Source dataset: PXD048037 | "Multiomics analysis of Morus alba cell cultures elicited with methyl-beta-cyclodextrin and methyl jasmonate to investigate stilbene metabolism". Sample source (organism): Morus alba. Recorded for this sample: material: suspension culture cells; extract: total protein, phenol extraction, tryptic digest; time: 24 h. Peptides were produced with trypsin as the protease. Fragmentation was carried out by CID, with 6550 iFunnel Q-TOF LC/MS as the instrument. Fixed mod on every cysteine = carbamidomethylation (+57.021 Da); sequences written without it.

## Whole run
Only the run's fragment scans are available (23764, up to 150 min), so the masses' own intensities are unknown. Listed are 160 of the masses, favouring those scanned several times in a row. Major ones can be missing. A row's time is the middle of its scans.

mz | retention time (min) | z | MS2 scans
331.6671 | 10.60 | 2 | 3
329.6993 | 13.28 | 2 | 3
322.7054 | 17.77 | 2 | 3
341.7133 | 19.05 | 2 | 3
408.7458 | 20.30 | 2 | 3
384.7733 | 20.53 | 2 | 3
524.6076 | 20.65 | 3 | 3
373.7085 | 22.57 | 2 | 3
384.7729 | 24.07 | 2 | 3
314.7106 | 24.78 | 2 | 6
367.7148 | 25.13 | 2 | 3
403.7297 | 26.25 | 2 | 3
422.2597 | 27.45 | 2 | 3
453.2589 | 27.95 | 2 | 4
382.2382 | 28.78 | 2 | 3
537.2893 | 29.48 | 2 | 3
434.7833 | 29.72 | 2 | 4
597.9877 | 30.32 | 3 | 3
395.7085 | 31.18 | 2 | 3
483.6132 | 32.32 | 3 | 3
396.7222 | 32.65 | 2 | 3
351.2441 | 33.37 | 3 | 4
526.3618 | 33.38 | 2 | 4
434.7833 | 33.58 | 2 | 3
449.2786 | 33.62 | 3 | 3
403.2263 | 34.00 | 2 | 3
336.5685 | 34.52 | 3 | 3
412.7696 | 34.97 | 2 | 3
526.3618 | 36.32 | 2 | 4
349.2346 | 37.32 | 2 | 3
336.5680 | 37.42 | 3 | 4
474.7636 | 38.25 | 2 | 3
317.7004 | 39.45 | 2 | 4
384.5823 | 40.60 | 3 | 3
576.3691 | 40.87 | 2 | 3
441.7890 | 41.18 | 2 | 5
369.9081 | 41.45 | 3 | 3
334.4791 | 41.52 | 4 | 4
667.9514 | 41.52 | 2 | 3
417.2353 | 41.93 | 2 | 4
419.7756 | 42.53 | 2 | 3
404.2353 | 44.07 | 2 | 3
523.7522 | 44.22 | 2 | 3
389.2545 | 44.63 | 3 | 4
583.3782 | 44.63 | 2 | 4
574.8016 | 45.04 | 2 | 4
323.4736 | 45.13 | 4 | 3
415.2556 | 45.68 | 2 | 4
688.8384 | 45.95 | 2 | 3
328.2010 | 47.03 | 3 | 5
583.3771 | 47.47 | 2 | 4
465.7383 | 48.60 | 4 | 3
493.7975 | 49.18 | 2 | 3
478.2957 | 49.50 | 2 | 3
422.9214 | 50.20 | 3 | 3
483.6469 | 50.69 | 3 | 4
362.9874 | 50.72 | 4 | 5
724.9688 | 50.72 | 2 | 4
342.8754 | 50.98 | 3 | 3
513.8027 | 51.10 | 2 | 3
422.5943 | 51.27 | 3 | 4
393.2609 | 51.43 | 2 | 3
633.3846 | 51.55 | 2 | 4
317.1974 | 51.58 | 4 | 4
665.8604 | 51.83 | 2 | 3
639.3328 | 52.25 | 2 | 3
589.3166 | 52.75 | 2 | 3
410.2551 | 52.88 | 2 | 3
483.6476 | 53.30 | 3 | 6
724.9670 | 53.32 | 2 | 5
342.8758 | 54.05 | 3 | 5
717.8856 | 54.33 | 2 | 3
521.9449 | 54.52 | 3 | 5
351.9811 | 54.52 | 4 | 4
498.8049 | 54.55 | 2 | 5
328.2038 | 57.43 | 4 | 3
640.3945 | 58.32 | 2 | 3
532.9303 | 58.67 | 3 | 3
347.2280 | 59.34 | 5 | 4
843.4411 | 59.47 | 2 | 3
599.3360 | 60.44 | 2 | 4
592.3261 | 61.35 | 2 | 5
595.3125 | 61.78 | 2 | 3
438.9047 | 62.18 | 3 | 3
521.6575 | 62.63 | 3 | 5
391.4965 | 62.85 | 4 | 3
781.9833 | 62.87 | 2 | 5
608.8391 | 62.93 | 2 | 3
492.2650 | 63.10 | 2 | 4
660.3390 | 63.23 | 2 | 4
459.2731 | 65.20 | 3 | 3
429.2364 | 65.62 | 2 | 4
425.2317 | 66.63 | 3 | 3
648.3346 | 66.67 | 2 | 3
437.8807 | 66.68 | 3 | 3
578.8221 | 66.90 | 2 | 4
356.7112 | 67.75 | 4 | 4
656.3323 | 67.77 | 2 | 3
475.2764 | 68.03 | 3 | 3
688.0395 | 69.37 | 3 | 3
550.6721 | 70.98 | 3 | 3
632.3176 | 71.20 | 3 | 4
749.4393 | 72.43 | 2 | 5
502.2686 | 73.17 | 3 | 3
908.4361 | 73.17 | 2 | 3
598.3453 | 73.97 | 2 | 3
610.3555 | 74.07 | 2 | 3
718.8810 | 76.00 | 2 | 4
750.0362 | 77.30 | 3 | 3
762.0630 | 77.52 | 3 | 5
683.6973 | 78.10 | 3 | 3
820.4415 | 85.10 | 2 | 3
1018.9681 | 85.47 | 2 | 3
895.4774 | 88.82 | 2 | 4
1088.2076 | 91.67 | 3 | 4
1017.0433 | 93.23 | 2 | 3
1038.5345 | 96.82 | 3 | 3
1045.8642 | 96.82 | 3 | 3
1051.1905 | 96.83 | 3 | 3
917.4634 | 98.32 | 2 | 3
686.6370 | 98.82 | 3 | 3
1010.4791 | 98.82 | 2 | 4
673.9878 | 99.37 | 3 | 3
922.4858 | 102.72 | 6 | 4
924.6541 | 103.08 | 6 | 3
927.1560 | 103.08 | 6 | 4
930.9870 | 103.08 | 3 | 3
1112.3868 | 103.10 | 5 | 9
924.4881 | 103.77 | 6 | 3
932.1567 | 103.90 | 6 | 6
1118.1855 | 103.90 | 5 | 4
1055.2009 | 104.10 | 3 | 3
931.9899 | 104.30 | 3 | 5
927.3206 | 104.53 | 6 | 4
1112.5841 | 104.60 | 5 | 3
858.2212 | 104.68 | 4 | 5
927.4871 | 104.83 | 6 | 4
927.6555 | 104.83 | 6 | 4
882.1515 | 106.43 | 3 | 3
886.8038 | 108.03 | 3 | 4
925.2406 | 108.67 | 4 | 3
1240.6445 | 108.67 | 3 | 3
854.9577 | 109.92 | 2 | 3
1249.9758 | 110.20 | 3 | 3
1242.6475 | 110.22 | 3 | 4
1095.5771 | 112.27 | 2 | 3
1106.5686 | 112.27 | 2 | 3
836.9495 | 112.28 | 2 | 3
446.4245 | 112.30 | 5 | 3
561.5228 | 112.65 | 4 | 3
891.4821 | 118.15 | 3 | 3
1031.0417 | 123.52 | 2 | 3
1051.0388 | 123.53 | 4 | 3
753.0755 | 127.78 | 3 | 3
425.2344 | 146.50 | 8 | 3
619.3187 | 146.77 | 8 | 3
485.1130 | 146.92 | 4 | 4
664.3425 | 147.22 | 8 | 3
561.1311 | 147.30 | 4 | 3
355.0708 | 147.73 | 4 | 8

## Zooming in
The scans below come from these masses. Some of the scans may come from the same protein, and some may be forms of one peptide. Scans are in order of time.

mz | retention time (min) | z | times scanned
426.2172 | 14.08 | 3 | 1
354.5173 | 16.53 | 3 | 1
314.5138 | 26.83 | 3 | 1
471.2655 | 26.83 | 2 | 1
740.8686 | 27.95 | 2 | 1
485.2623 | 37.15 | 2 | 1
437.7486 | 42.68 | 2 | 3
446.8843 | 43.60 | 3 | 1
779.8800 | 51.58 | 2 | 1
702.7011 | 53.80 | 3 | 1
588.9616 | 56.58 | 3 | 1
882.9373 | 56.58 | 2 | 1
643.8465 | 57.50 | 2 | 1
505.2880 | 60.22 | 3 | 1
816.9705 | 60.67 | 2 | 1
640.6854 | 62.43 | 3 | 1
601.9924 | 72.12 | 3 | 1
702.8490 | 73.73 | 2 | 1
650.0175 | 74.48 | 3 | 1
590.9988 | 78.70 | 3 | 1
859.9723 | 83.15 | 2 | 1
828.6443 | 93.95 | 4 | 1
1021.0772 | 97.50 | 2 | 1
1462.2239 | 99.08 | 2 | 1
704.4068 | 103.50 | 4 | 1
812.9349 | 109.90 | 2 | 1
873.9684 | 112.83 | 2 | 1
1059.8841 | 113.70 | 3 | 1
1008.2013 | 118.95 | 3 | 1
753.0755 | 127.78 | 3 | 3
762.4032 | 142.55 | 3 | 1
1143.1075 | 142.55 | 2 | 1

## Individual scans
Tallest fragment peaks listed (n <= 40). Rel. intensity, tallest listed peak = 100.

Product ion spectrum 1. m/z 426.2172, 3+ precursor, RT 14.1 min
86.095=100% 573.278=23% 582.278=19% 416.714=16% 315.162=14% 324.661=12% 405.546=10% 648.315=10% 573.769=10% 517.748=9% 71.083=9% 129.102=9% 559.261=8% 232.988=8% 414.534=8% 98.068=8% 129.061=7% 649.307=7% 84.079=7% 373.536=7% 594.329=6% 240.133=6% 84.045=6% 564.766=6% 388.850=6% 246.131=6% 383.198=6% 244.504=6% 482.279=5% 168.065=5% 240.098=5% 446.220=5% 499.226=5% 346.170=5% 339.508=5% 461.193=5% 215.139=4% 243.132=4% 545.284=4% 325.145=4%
Interpreted peaks: y6 at 648.315; y6++ at 324.661; y9++ at 517.748; y10++ at 582.278; b2 at 243.132; b5++ at 315.162; a2 at 215.139; immonium E-H2O at 84.045; immonium K-NH3 at 84.079; immonium L/I at 86.095
ID: IEKEESGKDEL
Conf.: 0.90
From: Protein disulfide-isomerase (L484_013361, W9R743, Morus notabilis)

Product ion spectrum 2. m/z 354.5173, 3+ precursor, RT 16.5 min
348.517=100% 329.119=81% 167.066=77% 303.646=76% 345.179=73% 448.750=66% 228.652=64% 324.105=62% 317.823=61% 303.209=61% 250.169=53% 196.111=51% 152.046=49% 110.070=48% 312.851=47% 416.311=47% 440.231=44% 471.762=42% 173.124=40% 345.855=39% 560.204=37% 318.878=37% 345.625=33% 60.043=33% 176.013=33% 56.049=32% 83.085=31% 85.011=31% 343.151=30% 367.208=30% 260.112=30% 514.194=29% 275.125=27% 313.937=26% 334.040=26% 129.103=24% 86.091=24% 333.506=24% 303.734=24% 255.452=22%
Interpreted peaks: none made
ID: no reliable match

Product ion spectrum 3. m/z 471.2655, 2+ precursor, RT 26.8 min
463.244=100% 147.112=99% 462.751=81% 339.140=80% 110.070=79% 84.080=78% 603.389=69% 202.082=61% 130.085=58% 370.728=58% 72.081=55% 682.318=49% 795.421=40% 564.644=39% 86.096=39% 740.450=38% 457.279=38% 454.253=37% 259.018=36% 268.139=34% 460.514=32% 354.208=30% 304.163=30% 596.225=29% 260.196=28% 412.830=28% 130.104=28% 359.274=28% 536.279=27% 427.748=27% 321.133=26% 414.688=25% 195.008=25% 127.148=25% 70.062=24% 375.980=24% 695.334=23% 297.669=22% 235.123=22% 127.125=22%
Interpreted peaks: y1 at 147.112; y2 at 260.196; y5 at 603.389; y6 at 740.450; y6++ at 370.728; y7++ at 427.748; b2 at 202.082; b3 at 339.140; b6 at 682.318; b7 at 795.421; y1-NH3 at 130.085; b3-H2O at 321.133; p-NH3++ at 462.751; int(PFVI) at 457.279; immonium P at 70.062; immonium V at 72.081; immonium K-NH3 at 84.080; immonium L/I at 86.096; immonium H at 110.070
ID: SNHPFVIK
Conf.: 0.99
From: Protein disulfide-isomerase (L484_013361, W9R743, Morus notabilis)

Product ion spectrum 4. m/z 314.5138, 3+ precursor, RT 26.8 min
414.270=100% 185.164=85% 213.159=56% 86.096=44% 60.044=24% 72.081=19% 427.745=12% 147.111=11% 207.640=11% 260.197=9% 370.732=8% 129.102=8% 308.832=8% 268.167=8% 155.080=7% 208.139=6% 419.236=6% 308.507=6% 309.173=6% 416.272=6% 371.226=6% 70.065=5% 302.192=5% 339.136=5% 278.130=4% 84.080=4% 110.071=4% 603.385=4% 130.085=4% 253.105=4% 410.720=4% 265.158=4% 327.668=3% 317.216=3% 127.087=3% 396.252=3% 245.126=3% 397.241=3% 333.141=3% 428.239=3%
The same neutral mass as scan 3, in a different charge state and at about the same time. Shared peaks include scan 3's b3, y1, y2, y5, y6++ and y7++.
Interpreted peaks: y1 at 147.111; y2 at 260.197; y5 at 603.385; y5++ at 302.192; y6++ at 370.732; y7++ at 427.745; b3 at 339.136; y1-H2O at 129.102; y1-NH3 at 130.085; y7-NH3++ at 419.236; a1 at 60.044; p-H2O+++ at 308.507; p-NH3+++ at 308.832; immonium P at 70.065; immonium V at 72.081; immonium K-NH3 at 84.080; immonium L/I at 86.096; immonium H at 110.071
ID: SNHPFVIK
Conf.: 0.98
From: Protein disulfide-isomerase (L484_013361, W9R743, Morus notabilis)

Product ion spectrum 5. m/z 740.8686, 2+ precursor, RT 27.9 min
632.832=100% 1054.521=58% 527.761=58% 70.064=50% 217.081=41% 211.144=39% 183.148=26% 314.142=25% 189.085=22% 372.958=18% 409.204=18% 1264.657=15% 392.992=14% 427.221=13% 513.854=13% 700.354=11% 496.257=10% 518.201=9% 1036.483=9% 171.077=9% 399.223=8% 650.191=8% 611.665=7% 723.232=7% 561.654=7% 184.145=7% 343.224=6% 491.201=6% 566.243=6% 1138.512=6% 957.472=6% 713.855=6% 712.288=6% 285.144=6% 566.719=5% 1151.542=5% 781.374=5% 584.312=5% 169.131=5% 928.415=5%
Interpreted peaks: y6 at 700.354; y8 at 957.472; y9 at 1054.521; y9++ at 527.761; y10++ at 584.312; y11 at 1264.657; y11++ at 632.832; b2 at 217.081; b4 at 427.221; b7 at 781.374; b10 at 1138.512; b4-H2O at 409.204; a2 at 189.085; a4 at 399.223; int(PI-CO) at 183.148; int(PI) at 211.144; int(PEQNNE) at 712.288; immonium P at 70.064
ID: SEPIPEQNNEPVK
Conf.: 0.99
From: Protein disulfide-isomerase (L484_013361, W9R743, Morus notabilis)

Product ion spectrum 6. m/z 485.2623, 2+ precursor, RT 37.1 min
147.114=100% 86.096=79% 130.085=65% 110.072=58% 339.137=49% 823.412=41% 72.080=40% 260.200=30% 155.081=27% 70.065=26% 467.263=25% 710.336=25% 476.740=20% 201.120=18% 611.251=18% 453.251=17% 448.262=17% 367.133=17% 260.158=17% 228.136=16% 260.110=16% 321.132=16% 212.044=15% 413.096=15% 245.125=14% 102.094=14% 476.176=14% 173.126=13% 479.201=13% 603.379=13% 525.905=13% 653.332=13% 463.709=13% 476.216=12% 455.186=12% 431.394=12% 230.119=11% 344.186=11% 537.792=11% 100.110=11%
Interpreted peaks: y1 at 147.114; y2 at 260.200; y5 at 603.379; b3 at 367.133; b5 at 611.251; b6 at 710.336; b7 at 823.412; y1-NH3 at 130.085; a3 at 339.137; p-NH3++ at 476.740; immonium P at 70.065; immonium V at 72.080; immonium L/I at 86.096; immonium H at 110.072
ID: S(fo)NHPFVIK
Conf.: 0.40
Next best: (fo)-SNHPFVIK, 0.25
Same sequence; the site is what is uncertain.
From: Protein disulfide-isomerase (L484_013361, W9R743, Morus notabilis), if the peptide is right

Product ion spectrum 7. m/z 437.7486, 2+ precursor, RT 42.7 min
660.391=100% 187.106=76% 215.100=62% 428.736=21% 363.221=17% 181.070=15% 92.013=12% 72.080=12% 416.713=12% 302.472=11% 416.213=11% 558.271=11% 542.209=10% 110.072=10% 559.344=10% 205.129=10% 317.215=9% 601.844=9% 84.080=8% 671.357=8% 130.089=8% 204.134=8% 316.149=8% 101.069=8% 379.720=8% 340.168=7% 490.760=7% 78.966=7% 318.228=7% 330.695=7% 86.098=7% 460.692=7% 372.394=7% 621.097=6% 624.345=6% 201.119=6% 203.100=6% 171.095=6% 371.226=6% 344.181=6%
Interpreted peaks: y2 at 204.134; y3 at 317.215; y5 at 559.344; y6 at 660.391; y6++ at 330.695; b2 at 215.100; b3 at 316.149; b5 at 558.271; b6 at 671.357; y1-NH3 at 130.089; y7-H2O++ at 371.226; a2 at 187.106; p-H2O++ at 428.736; int(TEL) at 344.181; immonium V at 72.080; immonium K-NH3 at 84.080; immonium L/I at 86.098
ID: DVTELIGK
Conf.: 0.80
From: Cysteine synthase (L484_006184, W9QVD8, Morus notabilis), if the peptide is right

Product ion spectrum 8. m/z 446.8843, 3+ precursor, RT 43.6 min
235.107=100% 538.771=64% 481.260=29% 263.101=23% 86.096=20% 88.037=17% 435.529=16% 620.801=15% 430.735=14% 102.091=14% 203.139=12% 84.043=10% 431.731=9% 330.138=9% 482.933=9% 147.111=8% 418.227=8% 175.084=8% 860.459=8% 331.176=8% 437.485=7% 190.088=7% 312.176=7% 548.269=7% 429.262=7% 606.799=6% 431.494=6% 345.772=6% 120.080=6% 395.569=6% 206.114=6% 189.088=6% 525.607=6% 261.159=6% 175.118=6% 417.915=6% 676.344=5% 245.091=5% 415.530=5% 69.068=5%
Interpreted peaks: y1 at 147.111; y3++ at 206.114; y5 at 676.344; y7 at 860.459; y7++ at 430.735; y8++ at 481.260; y9++ at 538.771; b2 at 263.101; b2-H2O at 245.091; a2 at 235.107; immonium Q-NH3 at 84.043; immonium L/I at 86.096; immonium F at 120.080
ID: DFDTAIQHYTK
Conf.: 0.99
From: Heat shock protein STI (L484_019004, W9R4M6, Morus notabilis)

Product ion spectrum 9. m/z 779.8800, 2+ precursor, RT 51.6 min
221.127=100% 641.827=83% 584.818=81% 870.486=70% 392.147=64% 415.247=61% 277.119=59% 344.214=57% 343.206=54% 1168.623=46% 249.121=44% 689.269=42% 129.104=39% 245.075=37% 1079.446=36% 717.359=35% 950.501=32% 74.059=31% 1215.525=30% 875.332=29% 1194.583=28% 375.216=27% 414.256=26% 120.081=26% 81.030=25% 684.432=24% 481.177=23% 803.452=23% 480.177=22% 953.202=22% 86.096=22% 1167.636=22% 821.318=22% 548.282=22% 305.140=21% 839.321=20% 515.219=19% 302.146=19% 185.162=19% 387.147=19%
Interpreted peaks: y6 at 684.432; y8 at 870.486; y11 at 1167.636; y12++ at 641.827; b2 at 277.119; b3 at 392.147; b6 at 689.269; b8 at 875.332; y1-H2O at 129.104; a2 at 249.121; immonium L/I at 86.096; immonium F at 120.081
ID: FEDPAEGEPVLVEK
Conf.: 0.90
From: V-type proton ATPase catalytic subunit A (L484_003800, W9S238, Morus notabilis)

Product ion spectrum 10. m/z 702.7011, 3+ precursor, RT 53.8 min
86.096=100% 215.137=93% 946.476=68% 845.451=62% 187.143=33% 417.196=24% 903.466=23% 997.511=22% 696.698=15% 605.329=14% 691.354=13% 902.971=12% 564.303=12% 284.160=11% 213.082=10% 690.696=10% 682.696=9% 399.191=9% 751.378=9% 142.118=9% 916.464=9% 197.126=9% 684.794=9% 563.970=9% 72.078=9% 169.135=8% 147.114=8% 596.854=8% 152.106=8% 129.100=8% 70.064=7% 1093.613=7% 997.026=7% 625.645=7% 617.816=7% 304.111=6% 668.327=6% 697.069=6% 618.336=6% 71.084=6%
Interpreted peaks: y1 at 147.114; y3++ at 197.126; y5 at 605.329; y10++ at 617.816; y14++ at 845.451; y15++ at 902.971; y16++ at 946.476; b2 at 215.137; b4 at 417.196; b13++ at 751.378; b3-H2O at 284.160; b4-H2O at 399.191; a2 at 187.143; p-H2O+++ at 696.698; int(TSD) at 304.111; immonium P at 70.064; immonium V at 72.078; immonium L/I at 86.096; y15++ isotope at 903.466
ID: LTSDPTTRPYLQQPDFVK
Conf.: 0.90
From: Heat shock protein STI (L484_019004, W9R4M6, Morus notabilis)

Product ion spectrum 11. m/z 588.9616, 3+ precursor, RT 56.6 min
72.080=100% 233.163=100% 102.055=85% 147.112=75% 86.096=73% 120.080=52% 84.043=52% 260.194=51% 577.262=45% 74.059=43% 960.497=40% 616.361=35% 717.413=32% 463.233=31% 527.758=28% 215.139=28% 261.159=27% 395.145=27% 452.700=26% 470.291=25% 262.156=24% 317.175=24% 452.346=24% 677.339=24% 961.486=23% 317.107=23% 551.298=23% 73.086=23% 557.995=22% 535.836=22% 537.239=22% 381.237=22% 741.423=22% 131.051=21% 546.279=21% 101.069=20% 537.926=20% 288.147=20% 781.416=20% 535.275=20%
Interpreted peaks: y1 at 147.112; y1++ at 74.059; y2 at 260.194; y5 at 616.361; y6 at 717.413; y8 at 960.497; b2 at 261.159; b5 at 577.262; y4-NH3 at 470.291; a2 at 233.163; int(SDN) at 317.107; immonium V at 72.080; immonium E-H2O at 84.043; immonium L/I at 86.096; immonium Q at 101.069; immonium E at 102.055; immonium F at 120.080
ID: FISDNVEDQTEQVLK
Conf.: 0.99
From: Uncharacterized protein (L484_017847, W9R0G1, Morus notabilis)

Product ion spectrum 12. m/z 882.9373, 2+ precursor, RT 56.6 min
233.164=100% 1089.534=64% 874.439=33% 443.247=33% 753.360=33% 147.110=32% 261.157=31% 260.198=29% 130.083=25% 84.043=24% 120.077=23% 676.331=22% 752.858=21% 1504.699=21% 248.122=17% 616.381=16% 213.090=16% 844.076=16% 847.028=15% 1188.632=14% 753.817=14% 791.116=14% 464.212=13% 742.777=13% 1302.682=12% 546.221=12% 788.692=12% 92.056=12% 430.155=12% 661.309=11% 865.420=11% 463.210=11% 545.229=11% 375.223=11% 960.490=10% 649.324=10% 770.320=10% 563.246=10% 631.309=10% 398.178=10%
The same neutral mass as scan 11, in a different charge state and at about the same time. The peaks in common include scan 11's b2, y1, y2 and y8.
Interpreted peaks: y1 at 147.110; y2 at 260.198; y8 at 960.490; y9 at 1089.534; y10 at 1188.632; y13 at 1504.699; y13++ at 752.858; b2 at 261.157; b4 at 463.210; b6 at 676.331; y1-NH3 at 130.083; a2 at 233.164; p-NH3++ at 874.439; immonium E-H2O at 84.043; immonium F at 120.077; y13++ isotope at 753.360
ID: FISDNVEDQTEQVLK
Conf.: 0.99
From: Uncharacterized protein (L484_017847, W9R0G1, Morus notabilis)

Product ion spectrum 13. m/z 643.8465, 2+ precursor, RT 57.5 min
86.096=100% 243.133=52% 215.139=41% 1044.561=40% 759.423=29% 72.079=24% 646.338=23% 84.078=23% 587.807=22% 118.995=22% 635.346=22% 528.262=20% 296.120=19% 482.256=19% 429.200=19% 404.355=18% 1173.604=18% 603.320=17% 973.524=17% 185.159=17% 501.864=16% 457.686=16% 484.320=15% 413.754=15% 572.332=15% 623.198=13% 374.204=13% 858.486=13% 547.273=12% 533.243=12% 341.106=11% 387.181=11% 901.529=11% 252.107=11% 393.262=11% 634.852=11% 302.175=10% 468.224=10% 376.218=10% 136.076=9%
Interpreted peaks: y6 at 646.338; y7 at 759.423; y8 at 858.486; y9 at 973.524; y10 at 1044.561; y11 at 1173.604; b2 at 243.133; b4 at 429.200; b5 at 528.262; a2 at 215.139; p-H2O++ at 634.852; immonium V at 72.079; immonium L/I at 86.096
ID: LEADVILDEAAK
Conf.: 0.99
From: DJ-1/PfpI domain-containing protein (L484_018673, W9S9W0, Morus notabilis)

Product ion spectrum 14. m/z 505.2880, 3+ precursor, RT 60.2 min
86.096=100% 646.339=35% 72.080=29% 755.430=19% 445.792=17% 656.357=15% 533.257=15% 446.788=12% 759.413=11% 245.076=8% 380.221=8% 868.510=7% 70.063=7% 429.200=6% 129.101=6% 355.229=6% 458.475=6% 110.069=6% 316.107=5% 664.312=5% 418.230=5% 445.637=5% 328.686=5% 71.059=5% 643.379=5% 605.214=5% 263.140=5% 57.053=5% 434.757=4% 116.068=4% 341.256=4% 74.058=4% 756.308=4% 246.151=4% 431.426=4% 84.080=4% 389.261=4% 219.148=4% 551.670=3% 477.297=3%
Relative to scan 13, the neutral mass is about 227.16 Da heavier. Recurring here: scan 13's y6 and y7. Shifted by that mass: scan 13's b4 to 656.357 (b6 here), b5 to 755.430 (b7 here).
Interpreted peaks: y4 at 418.230; y5 at 533.257; y6 at 646.339; y7 at 759.413; y7++ at 380.221; b3 at 341.256; b6 at 656.357; b6++ at 328.686; b7 at 755.430; b8 at 868.510; b8++ at 434.757; y1-H2O at 129.101; int(DE) at 245.076; int(LEAD) at 429.200; immonium V at 72.080; immonium K-NH3 at 84.080; immonium L/I at 86.096
ID: VKLEADVILDEAAK
Conf.: 0.90
From: DJ-1/PfpI domain-containing protein (L484_018673, W9S9W0, Morus notabilis)

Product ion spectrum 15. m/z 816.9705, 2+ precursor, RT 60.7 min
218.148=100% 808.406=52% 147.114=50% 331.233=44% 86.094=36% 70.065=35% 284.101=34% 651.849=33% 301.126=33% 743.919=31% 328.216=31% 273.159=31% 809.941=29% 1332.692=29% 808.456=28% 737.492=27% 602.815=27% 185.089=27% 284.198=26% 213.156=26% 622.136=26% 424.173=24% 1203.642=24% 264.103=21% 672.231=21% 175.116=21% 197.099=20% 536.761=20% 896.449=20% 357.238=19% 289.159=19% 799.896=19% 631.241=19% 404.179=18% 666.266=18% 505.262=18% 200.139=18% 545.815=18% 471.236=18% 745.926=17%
Interpreted peaks: none made
ID: unknown

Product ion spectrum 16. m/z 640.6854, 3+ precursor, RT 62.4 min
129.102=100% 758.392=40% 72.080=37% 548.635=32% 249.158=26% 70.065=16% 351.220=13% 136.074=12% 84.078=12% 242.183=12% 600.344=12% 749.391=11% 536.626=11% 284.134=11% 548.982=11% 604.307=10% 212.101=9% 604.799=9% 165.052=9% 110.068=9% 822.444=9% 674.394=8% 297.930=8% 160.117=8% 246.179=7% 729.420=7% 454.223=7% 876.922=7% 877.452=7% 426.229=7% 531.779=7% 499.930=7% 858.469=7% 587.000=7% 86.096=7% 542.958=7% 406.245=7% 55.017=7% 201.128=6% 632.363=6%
Interpreted peaks: y2 at 246.179; y5 at 600.344; y9++ at 531.779; y13++ at 758.392; y14++ at 822.444; b6 at 729.420; b7 at 858.469; b10++ at 604.307; y1-H2O at 129.102; y13-H2O++ at 749.391; a2 at 249.158; int(PNLE) at 454.223; immonium P at 70.065; immonium V at 72.080; immonium L/I at 86.096; immonium H at 110.068; immonium Y at 136.074
ID: YLKPNLEPDHIAPWVK
Conf.: 0.90
From: Protein disulfide-isomerase (L484_013361, W9R743, Morus notabilis)

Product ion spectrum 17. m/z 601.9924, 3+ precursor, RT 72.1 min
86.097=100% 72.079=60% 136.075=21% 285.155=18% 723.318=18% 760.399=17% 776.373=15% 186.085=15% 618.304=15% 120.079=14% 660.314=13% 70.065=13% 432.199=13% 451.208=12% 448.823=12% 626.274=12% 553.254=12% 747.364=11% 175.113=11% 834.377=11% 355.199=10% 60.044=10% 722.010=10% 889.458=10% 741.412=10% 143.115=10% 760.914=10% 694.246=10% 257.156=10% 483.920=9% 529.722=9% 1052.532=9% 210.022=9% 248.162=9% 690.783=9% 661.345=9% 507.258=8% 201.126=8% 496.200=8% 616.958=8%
Interpreted peaks: y2 at 248.162; y6 at 661.345; y7 at 776.373; y8 at 889.458; y9 at 1052.532; y14++ at 760.399; b2 at 186.085; b3 at 285.155; a3 at 257.156; immonium S at 60.044; immonium P at 70.065; immonium V at 72.079; immonium L/I at 86.097; immonium Y at 136.075
ID: NAVPGSILYLDGNLETK
Conf.: 0.90
From: Single-stranded DNA-binding protein (L484_022283, W9SGS7, Morus notabilis)

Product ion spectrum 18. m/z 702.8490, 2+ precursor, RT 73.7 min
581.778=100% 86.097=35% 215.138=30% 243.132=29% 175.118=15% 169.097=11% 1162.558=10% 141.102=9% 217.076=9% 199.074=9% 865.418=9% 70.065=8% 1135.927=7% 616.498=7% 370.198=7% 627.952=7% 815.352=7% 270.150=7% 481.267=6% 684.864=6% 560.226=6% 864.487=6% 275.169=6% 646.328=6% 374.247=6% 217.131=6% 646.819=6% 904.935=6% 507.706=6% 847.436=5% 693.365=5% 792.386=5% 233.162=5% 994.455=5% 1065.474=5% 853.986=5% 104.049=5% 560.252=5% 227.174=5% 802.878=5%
Interpreted peaks: y1 at 175.118; y6 at 865.418; y7 at 994.455; y9 at 1162.558; y9++ at 581.778; b2 at 243.132; a2 at 215.138; int(PA-CO) at 141.102; int(PA) at 169.097; immonium P at 70.065; immonium L/I at 86.097
ID: LEPAEFDEWIR
Conf.: 0.90
From: Putative calcium-binding protein CML13 (L484_023229, W9RYP5, Morus notabilis)

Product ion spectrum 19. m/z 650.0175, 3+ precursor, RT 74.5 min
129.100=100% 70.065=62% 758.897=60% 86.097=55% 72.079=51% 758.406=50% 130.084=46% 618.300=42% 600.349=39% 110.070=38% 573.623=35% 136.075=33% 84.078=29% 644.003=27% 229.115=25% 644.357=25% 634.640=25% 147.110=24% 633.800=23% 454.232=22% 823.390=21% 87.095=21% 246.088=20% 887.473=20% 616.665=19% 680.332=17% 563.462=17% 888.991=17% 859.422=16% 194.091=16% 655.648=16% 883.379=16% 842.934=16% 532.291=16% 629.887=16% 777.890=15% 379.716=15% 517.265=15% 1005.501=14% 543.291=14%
Interpreted peaks: y1 at 147.110; y5 at 600.349; y13++ at 758.406; b10++ at 618.300; b13++ at 758.897; y1-H2O at 129.100; y1-NH3 at 130.084; b14-H2O++ at 842.934; p-H2O+++ at 644.003; int(PNLE) at 454.232; immonium P at 70.065; immonium V at 72.079; immonium L/I at 86.097; immonium H at 110.070; immonium Y at 136.075
ID: (fo)-YLKPNLEPDHIAPWVK
Conf.: 0.30
From: Protein disulfide-isomerase (L484_013361, W9R743, Morus notabilis), if the peptide is right

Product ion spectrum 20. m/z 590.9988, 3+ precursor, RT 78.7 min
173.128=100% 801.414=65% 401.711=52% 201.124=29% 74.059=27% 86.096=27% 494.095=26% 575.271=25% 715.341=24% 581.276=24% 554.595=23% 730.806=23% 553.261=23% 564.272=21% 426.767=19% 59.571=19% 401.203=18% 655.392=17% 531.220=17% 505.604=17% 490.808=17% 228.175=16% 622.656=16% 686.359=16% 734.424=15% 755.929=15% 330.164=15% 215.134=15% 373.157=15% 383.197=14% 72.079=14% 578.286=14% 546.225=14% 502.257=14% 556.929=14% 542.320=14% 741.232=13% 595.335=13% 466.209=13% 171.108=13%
Interpreted peaks: y4 at 502.257; y7 at 801.414; y7++ at 401.203; b2 at 201.124; b3 at 330.164; b5 at 542.320; b6 at 655.392; y6-H2O at 686.359; a2 at 173.128; immonium V at 72.079; immonium T at 74.059; immonium L/I at 86.096
ID: SIELVLLTTPTTPTER
Conf.: 0.90
From: Indole-3-glycerol phosphate lyase (L484_012558, W9QCL1, Morus notabilis)

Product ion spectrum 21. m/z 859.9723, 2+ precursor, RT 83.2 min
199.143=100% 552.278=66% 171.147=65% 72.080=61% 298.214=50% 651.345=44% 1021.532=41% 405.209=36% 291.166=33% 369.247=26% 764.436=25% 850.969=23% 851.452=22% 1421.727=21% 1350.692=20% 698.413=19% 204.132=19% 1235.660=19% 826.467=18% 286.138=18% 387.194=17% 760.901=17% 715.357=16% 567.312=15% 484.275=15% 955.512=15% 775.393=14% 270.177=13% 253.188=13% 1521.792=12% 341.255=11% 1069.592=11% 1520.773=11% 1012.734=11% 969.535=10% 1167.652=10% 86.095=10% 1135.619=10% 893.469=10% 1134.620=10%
Interpreted peaks: y2 at 204.132; y3 at 291.166; y4 at 405.209; y5 at 552.278; y6 at 651.345; y7 at 764.436; y8 at 893.469; y9 at 1021.532; y10 at 1134.620; y11 at 1235.660; y12 at 1350.692; y13 at 1421.727; y14 at 1520.773; y14++ at 760.901; b2 at 199.143; b3 at 298.214; b4 at 369.247; b5 at 484.275; b7 at 698.413; b8 at 826.467; b9 at 955.512; b11 at 1167.652; y4-H2O at 387.194; b6-H2O at 567.312; a2 at 171.147; a4 at 341.255; p-H2O++ at 850.969; p-NH3++ at 851.452; int(VAD) at 286.138; immonium V at 72.080; immonium L/I at 86.095; y10 isotope at 1135.619
ID: VVVADTLQEIVFNSGK
Conf.: 0.99
From: Protein disulfide-isomerase (L484_013361, W9R743, Morus notabilis)

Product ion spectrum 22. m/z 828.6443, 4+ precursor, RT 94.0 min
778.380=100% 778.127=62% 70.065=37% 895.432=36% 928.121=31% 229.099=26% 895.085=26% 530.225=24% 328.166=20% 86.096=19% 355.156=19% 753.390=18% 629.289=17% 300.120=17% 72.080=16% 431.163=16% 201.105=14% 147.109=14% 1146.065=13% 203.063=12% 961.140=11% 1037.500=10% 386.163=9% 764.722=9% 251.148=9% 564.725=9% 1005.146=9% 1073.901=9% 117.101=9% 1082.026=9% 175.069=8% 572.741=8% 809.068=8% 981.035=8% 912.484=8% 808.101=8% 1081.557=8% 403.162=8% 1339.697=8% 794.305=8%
Interpreted peaks: y7 at 912.484; y12 at 1339.697; y20++ at 1081.557; y21++ at 1146.065; y24+++ at 895.085; y25+++ at 928.121; y26+++ at 961.140; y28++++ at 778.127; b2 at 203.063; b3 at 300.120; b4 at 431.163; b5 at 530.225; b6 at 629.289; a2 at 175.069; a4 at 403.162; int(PMV) at 328.166; immonium P at 70.065; immonium V at 72.080; immonium L/I at 86.096; y28++++ isotope at 778.380
ID: SDPMVVCTMEESGEHIVAGAGELHLEICLK
Conf.: 0.90
From: Elongation factor 2 (L484_016271, W9R0F3, Morus notabilis)

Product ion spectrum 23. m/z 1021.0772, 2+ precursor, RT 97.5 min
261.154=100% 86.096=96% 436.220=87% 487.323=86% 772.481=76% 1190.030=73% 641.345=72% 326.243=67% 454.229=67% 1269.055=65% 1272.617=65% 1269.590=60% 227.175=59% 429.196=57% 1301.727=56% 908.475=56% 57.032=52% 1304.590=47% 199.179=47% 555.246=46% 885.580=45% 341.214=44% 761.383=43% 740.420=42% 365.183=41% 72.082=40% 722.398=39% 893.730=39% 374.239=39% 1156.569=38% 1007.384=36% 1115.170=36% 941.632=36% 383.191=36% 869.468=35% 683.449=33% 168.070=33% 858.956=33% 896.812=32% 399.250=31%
Interpreted peaks: none made
ID: no confident match

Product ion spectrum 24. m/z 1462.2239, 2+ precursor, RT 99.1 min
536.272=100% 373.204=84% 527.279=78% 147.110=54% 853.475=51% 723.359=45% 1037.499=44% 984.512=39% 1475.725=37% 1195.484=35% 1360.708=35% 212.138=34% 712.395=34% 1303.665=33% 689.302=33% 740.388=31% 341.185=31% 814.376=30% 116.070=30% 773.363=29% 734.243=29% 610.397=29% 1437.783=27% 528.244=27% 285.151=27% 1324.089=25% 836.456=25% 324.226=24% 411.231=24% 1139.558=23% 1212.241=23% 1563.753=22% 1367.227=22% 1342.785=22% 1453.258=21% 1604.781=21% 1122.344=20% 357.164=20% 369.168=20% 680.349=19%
Interpreted peaks: y1 at 147.110; y3 at 373.204; y4 at 536.272; y9 at 1037.499; y12 at 1360.708; y13 at 1475.725; y14 at 1604.781; b5 at 527.279; b7 at 740.388; b8 at 853.475; b9 at 984.512; b14 at 1563.753; b7-NH3 at 723.359; b8-NH3 at 836.456; b11-NH3 at 1139.558; a7 at 712.395; int(PLL) at 324.226
ID: VIENANVIMATYEDPLLGDVMVYPEK
Conf.: 0.90
From: Elongation factor 2 (L484_016271, W9R0F3, Morus notabilis)

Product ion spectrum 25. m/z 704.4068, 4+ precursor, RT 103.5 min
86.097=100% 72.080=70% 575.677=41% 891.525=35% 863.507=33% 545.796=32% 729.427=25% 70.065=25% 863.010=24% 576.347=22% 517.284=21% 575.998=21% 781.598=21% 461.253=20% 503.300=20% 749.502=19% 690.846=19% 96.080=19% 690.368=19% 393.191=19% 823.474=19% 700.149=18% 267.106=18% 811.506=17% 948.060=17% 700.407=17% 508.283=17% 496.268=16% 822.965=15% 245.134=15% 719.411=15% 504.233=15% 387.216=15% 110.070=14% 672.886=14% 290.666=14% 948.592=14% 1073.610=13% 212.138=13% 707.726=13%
Interpreted peaks: y7 at 811.506; y9 at 1073.610; y12++ at 672.886; y13++ at 729.427; y16++ at 863.010; y16+++ at 575.677; y17++ at 891.525; y18++ at 948.060; b2 at 267.106; b9++ at 517.284; b10++ at 545.796; b7-H2O++ at 387.216; b9-H2O++ at 508.283; p-NH3++++ at 700.149; immonium P at 70.065; immonium V at 72.080; immonium L/I at 86.097; immonium H at 110.070; y16++ isotope at 863.507
ID: (fo)-THKPLSVELGPGILGTIFDGIQRPLK
Conf.: 0.20
Next best: T(fo)HKPLSVELGPGILGTIFDGIQRPLK, 0.10
Same sequence; the site is what is uncertain.
From: V-type proton ATPase catalytic subunit A (L484_003800, W9S238, Morus notabilis), if the peptide is right

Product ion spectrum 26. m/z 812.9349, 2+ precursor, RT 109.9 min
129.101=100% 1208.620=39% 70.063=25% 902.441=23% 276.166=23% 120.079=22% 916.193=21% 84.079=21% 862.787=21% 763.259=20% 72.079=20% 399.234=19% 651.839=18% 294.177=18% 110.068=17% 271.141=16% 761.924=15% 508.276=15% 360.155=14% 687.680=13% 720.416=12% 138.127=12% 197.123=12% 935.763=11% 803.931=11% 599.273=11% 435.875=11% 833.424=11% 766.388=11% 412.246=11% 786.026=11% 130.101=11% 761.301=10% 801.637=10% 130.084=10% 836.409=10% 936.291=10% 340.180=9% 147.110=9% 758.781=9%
Interpreted peaks: y1 at 147.110; y2 at 294.177; y4 at 508.276; y6 at 720.416; y10 at 1208.620; y1-H2O at 129.101; y1-NH3 at 130.084; y2-H2O at 276.166; b2-H2O at 271.141; b3-H2O at 399.234; p-H2O++ at 803.931; immonium P at 70.063; immonium V at 72.079; immonium K-NH3 at 84.079; immonium F at 120.079
ID: (fo)-LFKPFDELVVDFK
Conf.: 0.35
From: Protein disulfide-isomerase (L484_013361, W9R743, Morus notabilis), if the peptide is right

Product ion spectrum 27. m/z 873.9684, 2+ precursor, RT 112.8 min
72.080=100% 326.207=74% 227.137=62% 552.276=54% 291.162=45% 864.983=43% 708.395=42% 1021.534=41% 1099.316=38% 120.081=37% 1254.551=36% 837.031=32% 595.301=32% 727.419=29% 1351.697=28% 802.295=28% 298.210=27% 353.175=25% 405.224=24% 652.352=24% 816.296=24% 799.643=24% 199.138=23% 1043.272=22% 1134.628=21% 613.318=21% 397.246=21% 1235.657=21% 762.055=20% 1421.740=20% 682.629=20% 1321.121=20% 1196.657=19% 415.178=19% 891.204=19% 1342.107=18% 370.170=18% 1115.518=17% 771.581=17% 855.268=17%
Relative to scan 21, this peptide measures about 27.99 Da heavier. The peaks in common include scan 21's y3, y5, y9, y10, y11 and y13. Moved by the same mass: that scan's b2 to 227.137, b3 to 326.207, b4 to 397.246.
Interpreted peaks: y3 at 291.162; y5 at 552.276; y9 at 1021.534; y10 at 1134.628; y11 at 1235.657; y13 at 1421.740; b2 at 227.137; b3 at 326.207; b4 at 397.246; b6 at 613.318; b6-H2O at 595.301; b7-H2O at 708.395; a3 at 298.210; immonium V at 72.080; immonium F at 120.081
ID: (fo)-VVVADTLQEIVFNSGK
Conf.: 0.85
From: Protein disulfide-isomerase (L484_013361, W9R743, Morus notabilis)

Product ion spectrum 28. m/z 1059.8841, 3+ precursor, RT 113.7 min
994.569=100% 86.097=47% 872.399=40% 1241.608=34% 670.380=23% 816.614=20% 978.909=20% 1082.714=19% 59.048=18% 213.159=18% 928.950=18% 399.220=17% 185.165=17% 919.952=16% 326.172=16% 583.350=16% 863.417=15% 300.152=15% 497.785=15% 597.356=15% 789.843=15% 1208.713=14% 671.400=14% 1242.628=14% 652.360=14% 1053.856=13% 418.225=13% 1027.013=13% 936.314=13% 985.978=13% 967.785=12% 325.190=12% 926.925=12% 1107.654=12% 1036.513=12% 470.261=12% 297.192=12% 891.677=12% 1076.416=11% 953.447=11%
Interpreted peaks: y7 at 670.380; y11 at 994.569; y11++ at 497.785; y12 at 1107.654; y13 at 1208.713; y24++ at 1241.608; b2 at 213.159; b4 at 399.220; b5 at 470.261; b6 at 583.350; a2 at 185.165; int(DAL) at 300.152; immonium L/I at 86.097
ID: IVADALISDCSQSVFDLITLPGGIPGAANLK with a sodium ion in place of a proton (+21.982 Da) (unlocalised)
Conf.: 0.40
From: DJ-1/PfpI domain-containing protein (L484_018673, W9S9W0, Morus notabilis), if the peptide is right

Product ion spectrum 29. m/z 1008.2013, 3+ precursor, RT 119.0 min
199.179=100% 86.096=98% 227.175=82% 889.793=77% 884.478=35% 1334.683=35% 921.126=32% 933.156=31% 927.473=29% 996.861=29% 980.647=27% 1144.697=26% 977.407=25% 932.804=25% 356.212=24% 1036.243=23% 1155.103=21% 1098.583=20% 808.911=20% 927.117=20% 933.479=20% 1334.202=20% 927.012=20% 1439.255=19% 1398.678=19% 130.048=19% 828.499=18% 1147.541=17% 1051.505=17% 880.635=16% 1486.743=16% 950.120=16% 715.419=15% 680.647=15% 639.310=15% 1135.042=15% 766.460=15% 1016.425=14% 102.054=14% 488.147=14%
Interpreted peaks: none made
ID: no confident match

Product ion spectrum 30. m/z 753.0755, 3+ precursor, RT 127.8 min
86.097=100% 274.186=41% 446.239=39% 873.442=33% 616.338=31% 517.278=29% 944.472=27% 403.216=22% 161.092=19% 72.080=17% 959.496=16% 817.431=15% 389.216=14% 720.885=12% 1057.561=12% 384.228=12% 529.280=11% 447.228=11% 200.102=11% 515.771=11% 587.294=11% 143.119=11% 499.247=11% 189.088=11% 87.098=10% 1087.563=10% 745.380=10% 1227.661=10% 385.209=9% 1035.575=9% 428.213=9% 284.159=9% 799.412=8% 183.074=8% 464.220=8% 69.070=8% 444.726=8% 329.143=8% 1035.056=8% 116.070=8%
Interpreted peaks: y2 at 274.186; y3 at 389.216; y4 at 446.239; y5 at 517.278; y6 at 616.338; y7 at 745.380; y8 at 873.442; y9 at 944.472; y10 at 1057.561; y10++ at 529.280; y12 at 1227.661; y15++ at 720.885; y21++ at 1035.056; b2 at 189.088; b4 at 403.216; b8 at 817.431; b10 at 959.496; b12 at 1087.563; y8-H2O++ at 428.213; y9-NH3++ at 464.220; b3-H2O at 284.159; b4-H2O at 385.209; b8-H2O at 799.412; a2 at 161.092; int(AQ) at 200.102; int(AQE) at 329.143; immonium V at 72.080; immonium L/I at 86.097
ID: STLTDSLVAAAGIIAQEVAGDVR
Conf.: 0.99
From: Elongation factor 2 (L484_016271, W9R0F3, Morus notabilis)

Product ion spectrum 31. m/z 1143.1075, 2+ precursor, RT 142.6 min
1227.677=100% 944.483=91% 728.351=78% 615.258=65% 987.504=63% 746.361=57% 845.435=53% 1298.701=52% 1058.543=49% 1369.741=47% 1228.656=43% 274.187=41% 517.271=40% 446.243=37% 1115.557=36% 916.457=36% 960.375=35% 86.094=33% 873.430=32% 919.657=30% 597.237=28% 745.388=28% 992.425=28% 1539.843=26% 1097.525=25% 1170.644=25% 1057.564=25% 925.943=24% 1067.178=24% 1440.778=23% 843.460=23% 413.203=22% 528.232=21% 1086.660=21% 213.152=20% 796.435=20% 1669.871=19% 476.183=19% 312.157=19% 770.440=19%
Relative to scan 30, this peptide measures about 28.00 Da heavier. Recurring here: scan 30's y2, y4, y5, y7, y8, y9, y10 and y12. Moved by the same mass: scan 30's b8 to 845.435, b10 to 987.504, b12 to 1115.557.
Interpreted peaks: y2 at 274.187; y4 at 446.243; y5 at 517.271; y7 at 745.388; y8 at 873.430; y9 at 944.483; y10 at 1057.564; y11 at 1170.644; y12 at 1227.677; y13 at 1298.701; y14 at 1369.741; y15 at 1440.778; y16 at 1539.843; y16++ at 770.440; b7 at 746.361; b8 at 845.435; b9 at 916.457; b10 at 987.504; b11 at 1058.543; b12 at 1115.557; b13 at 1228.656; b17 at 1669.871; b3-H2O at 312.157; b4-H2O at 413.203; b5-H2O at 528.232; b6-H2O at 615.258; b7-H2O at 728.351; immonium L/I at 86.094
ID: (fo)-STLTDSLVAAAGIIAQEVAGDVR
Conf.: 0.75
Next best: S(fo)TLTDSLVAAAGIIAQEVAGDVR, 0.10
Same sequence; the site is what is uncertain.
From: Elongation factor 2 (L484_016271, W9R0F3, Morus notabilis)

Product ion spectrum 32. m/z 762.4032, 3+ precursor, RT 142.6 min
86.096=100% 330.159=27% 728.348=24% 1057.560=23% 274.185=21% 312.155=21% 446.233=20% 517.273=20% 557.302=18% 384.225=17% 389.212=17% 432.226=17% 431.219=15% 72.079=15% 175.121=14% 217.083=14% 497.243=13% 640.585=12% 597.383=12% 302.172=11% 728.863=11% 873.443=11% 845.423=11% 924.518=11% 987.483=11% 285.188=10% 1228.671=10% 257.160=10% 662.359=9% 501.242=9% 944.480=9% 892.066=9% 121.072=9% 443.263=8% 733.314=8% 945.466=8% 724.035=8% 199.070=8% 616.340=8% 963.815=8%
Against scan 30, the neutral mass is about 27.98 Da heavier. Recurring here: scan 30's y2, y3, y4, y5, y6, y8, y9 and y10. Shifted by that mass: scan 30's b8 to 845.423, b10 to 987.483.
Interpreted peaks: y1 at 175.121; y2 at 274.185; y3 at 389.212; y4 at 446.233; y5 at 517.273; y6 at 616.340; y8 at 873.443; y9 at 944.480; y10 at 1057.560; b2 at 217.083; b4 at 431.219; b8 at 845.423; b10 at 987.483; y2-NH3 at 257.160; b2-H2O at 199.070; b3-H2O at 312.155; b7-H2O at 728.348; a3 at 302.172; immonium V at 72.079; immonium L/I at 86.096
ID: (fo)-STLTDSLVAAAGIIAQEVAGDVR
Conf.: 0.80
Next best: S(fo)TLTDSLVAAAGIIAQEVAGDVR, 0.05
Same sequence; the site is what is uncertain.
From: Elongation factor 2 (L484_016271, W9R0F3, Morus notabilis)

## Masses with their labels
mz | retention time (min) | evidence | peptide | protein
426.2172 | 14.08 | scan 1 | IEKEESGKDEL | Protein disulfide-isomerase (W9R743)
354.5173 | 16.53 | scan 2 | unknown | -
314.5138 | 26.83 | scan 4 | SNHPFVIK | Protein disulfide-isomerase (W9R743)
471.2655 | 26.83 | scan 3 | SNHPFVIK | Protein disulfide-isomerase (W9R743)
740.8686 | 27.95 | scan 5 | SEPIPEQNNEPVK | Protein disulfide-isomerase (W9R743)
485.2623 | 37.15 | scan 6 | S(fo)NHPFVIK (only a guess) | Protein disulfide-isomerase (W9R743), if the peptide is right
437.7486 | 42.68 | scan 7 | DVTELIGK (uncertain) | Cysteine synthase (W9QVD8), if the peptide is right
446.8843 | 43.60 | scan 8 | DFDTAIQHYTK | Heat shock protein STI (W9R4M6)
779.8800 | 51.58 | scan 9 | FEDPAEGEPVLVEK | V-type proton ATPase catalytic subunit A (W9S238)
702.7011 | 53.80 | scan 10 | LTSDPTTRPYLQQPDFVK | Heat shock protein STI (W9R4M6)
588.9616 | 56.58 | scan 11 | FISDNVEDQTEQVLK | Uncharacterized protein (W9R0G1)
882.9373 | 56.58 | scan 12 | FISDNVEDQTEQVLK | Uncharacterized protein (W9R0G1)
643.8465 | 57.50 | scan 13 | LEADVILDEAAK | DJ-1/PfpI domain-containing protein (W9S9W0)
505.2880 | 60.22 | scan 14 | VKLEADVILDEAAK | DJ-1/PfpI domain-containing protein (W9S9W0)
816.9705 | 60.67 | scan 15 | unknown | -
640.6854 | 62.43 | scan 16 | YLKPNLEPDHIAPWVK | Protein disulfide-isomerase (W9R743)
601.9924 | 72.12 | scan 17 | NAVPGSILYLDGNLETK | Single-stranded DNA-binding protein (W9SGS7)
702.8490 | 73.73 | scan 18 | LEPAEFDEWIR | Putative calcium-binding protein CML13 (W9RYP5)
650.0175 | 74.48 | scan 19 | (fo)-YLKPNLEPDHIAPWVK (only a guess) | Protein disulfide-isomerase (W9R743), if the peptide is right
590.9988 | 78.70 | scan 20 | SIELVLLTTPTTPTER | Indole-3-glycerol phosphate lyase (W9QCL1)
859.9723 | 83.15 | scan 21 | VVVADTLQEIVFNSGK | Protein disulfide-isomerase (W9R743)
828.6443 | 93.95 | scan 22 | SDPMVVCTMEESGEHIVAGAGELHLEICLK | Elongation factor 2 (W9R0F3)
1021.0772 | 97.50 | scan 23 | unknown | -
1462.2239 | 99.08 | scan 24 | VIENANVIMATYEDPLLGDVMVYPEK | Elongation factor 2 (W9R0F3)
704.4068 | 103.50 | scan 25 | (fo)-THKPLSVELGPGILGTIFDGIQRPLK (only a guess) | V-type proton ATPase catalytic subunit A (W9S238), if the peptide is right
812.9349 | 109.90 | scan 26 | (fo)-LFKPFDELVVDFK (only a guess) | Protein disulfide-isomerase (W9R743), if the peptide is right
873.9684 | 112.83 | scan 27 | (fo)-VVVADTLQEIVFNSGK | Protein disulfide-isomerase (W9R743)
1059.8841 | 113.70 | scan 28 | IVADALISDCSQSVFDLITLPGGIPGAANLK, carrying a sodium ion in place of a proton (+21.982 Da) at an undetermined site (only a guess) | DJ-1/PfpI domain-containing protein (W9S9W0), if the peptide is right
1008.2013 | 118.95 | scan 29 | unknown | -
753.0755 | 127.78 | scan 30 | STLTDSLVAAAGIIAQEVAGDVR | Elongation factor 2 (W9R0F3)
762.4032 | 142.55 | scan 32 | (fo)-STLTDSLVAAAGIIAQEVAGDVR (site uncertain) | Elongation factor 2 (W9R0F3)
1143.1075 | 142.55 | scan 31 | (fo)-STLTDSLVAAAGIIAQEVAGDVR (site uncertain) | Elongation factor 2 (W9R0F3)

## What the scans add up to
- Scans 1, 3, 4, 5, 16, 21 and 27: 5 peptides of Protein disulfide-isomerase (L484_013361, W9R743, Morus notabilis). These scans cover residues 253-260, 336-351, 364-392 and 492-502 of its 502 residues. Scans 6, 19 and 26 may belong here too.
- Scans 8 and 10: 2 peptides of Heat shock protein STI (L484_019004, W9R4M6, Morus notabilis). These scans cover residues 142-159 and 261-271 of its 574 residues.
- Scans 13 and 14: 2 peptides of DJ-1/PfpI domain-containing protein (L484_018673, W9S9W0, Morus notabilis). These scans cover residues 258-271 of its 395 residues. Scan 28 may belong here too.
- Scans 22, 24, 30, 31 and 32: 3 peptides of Elongation factor 2 (L484_016271, W9R0F3, Morus notabilis). These scans cover residues 71-93, 219-244 and 552-581 of its 881 residues.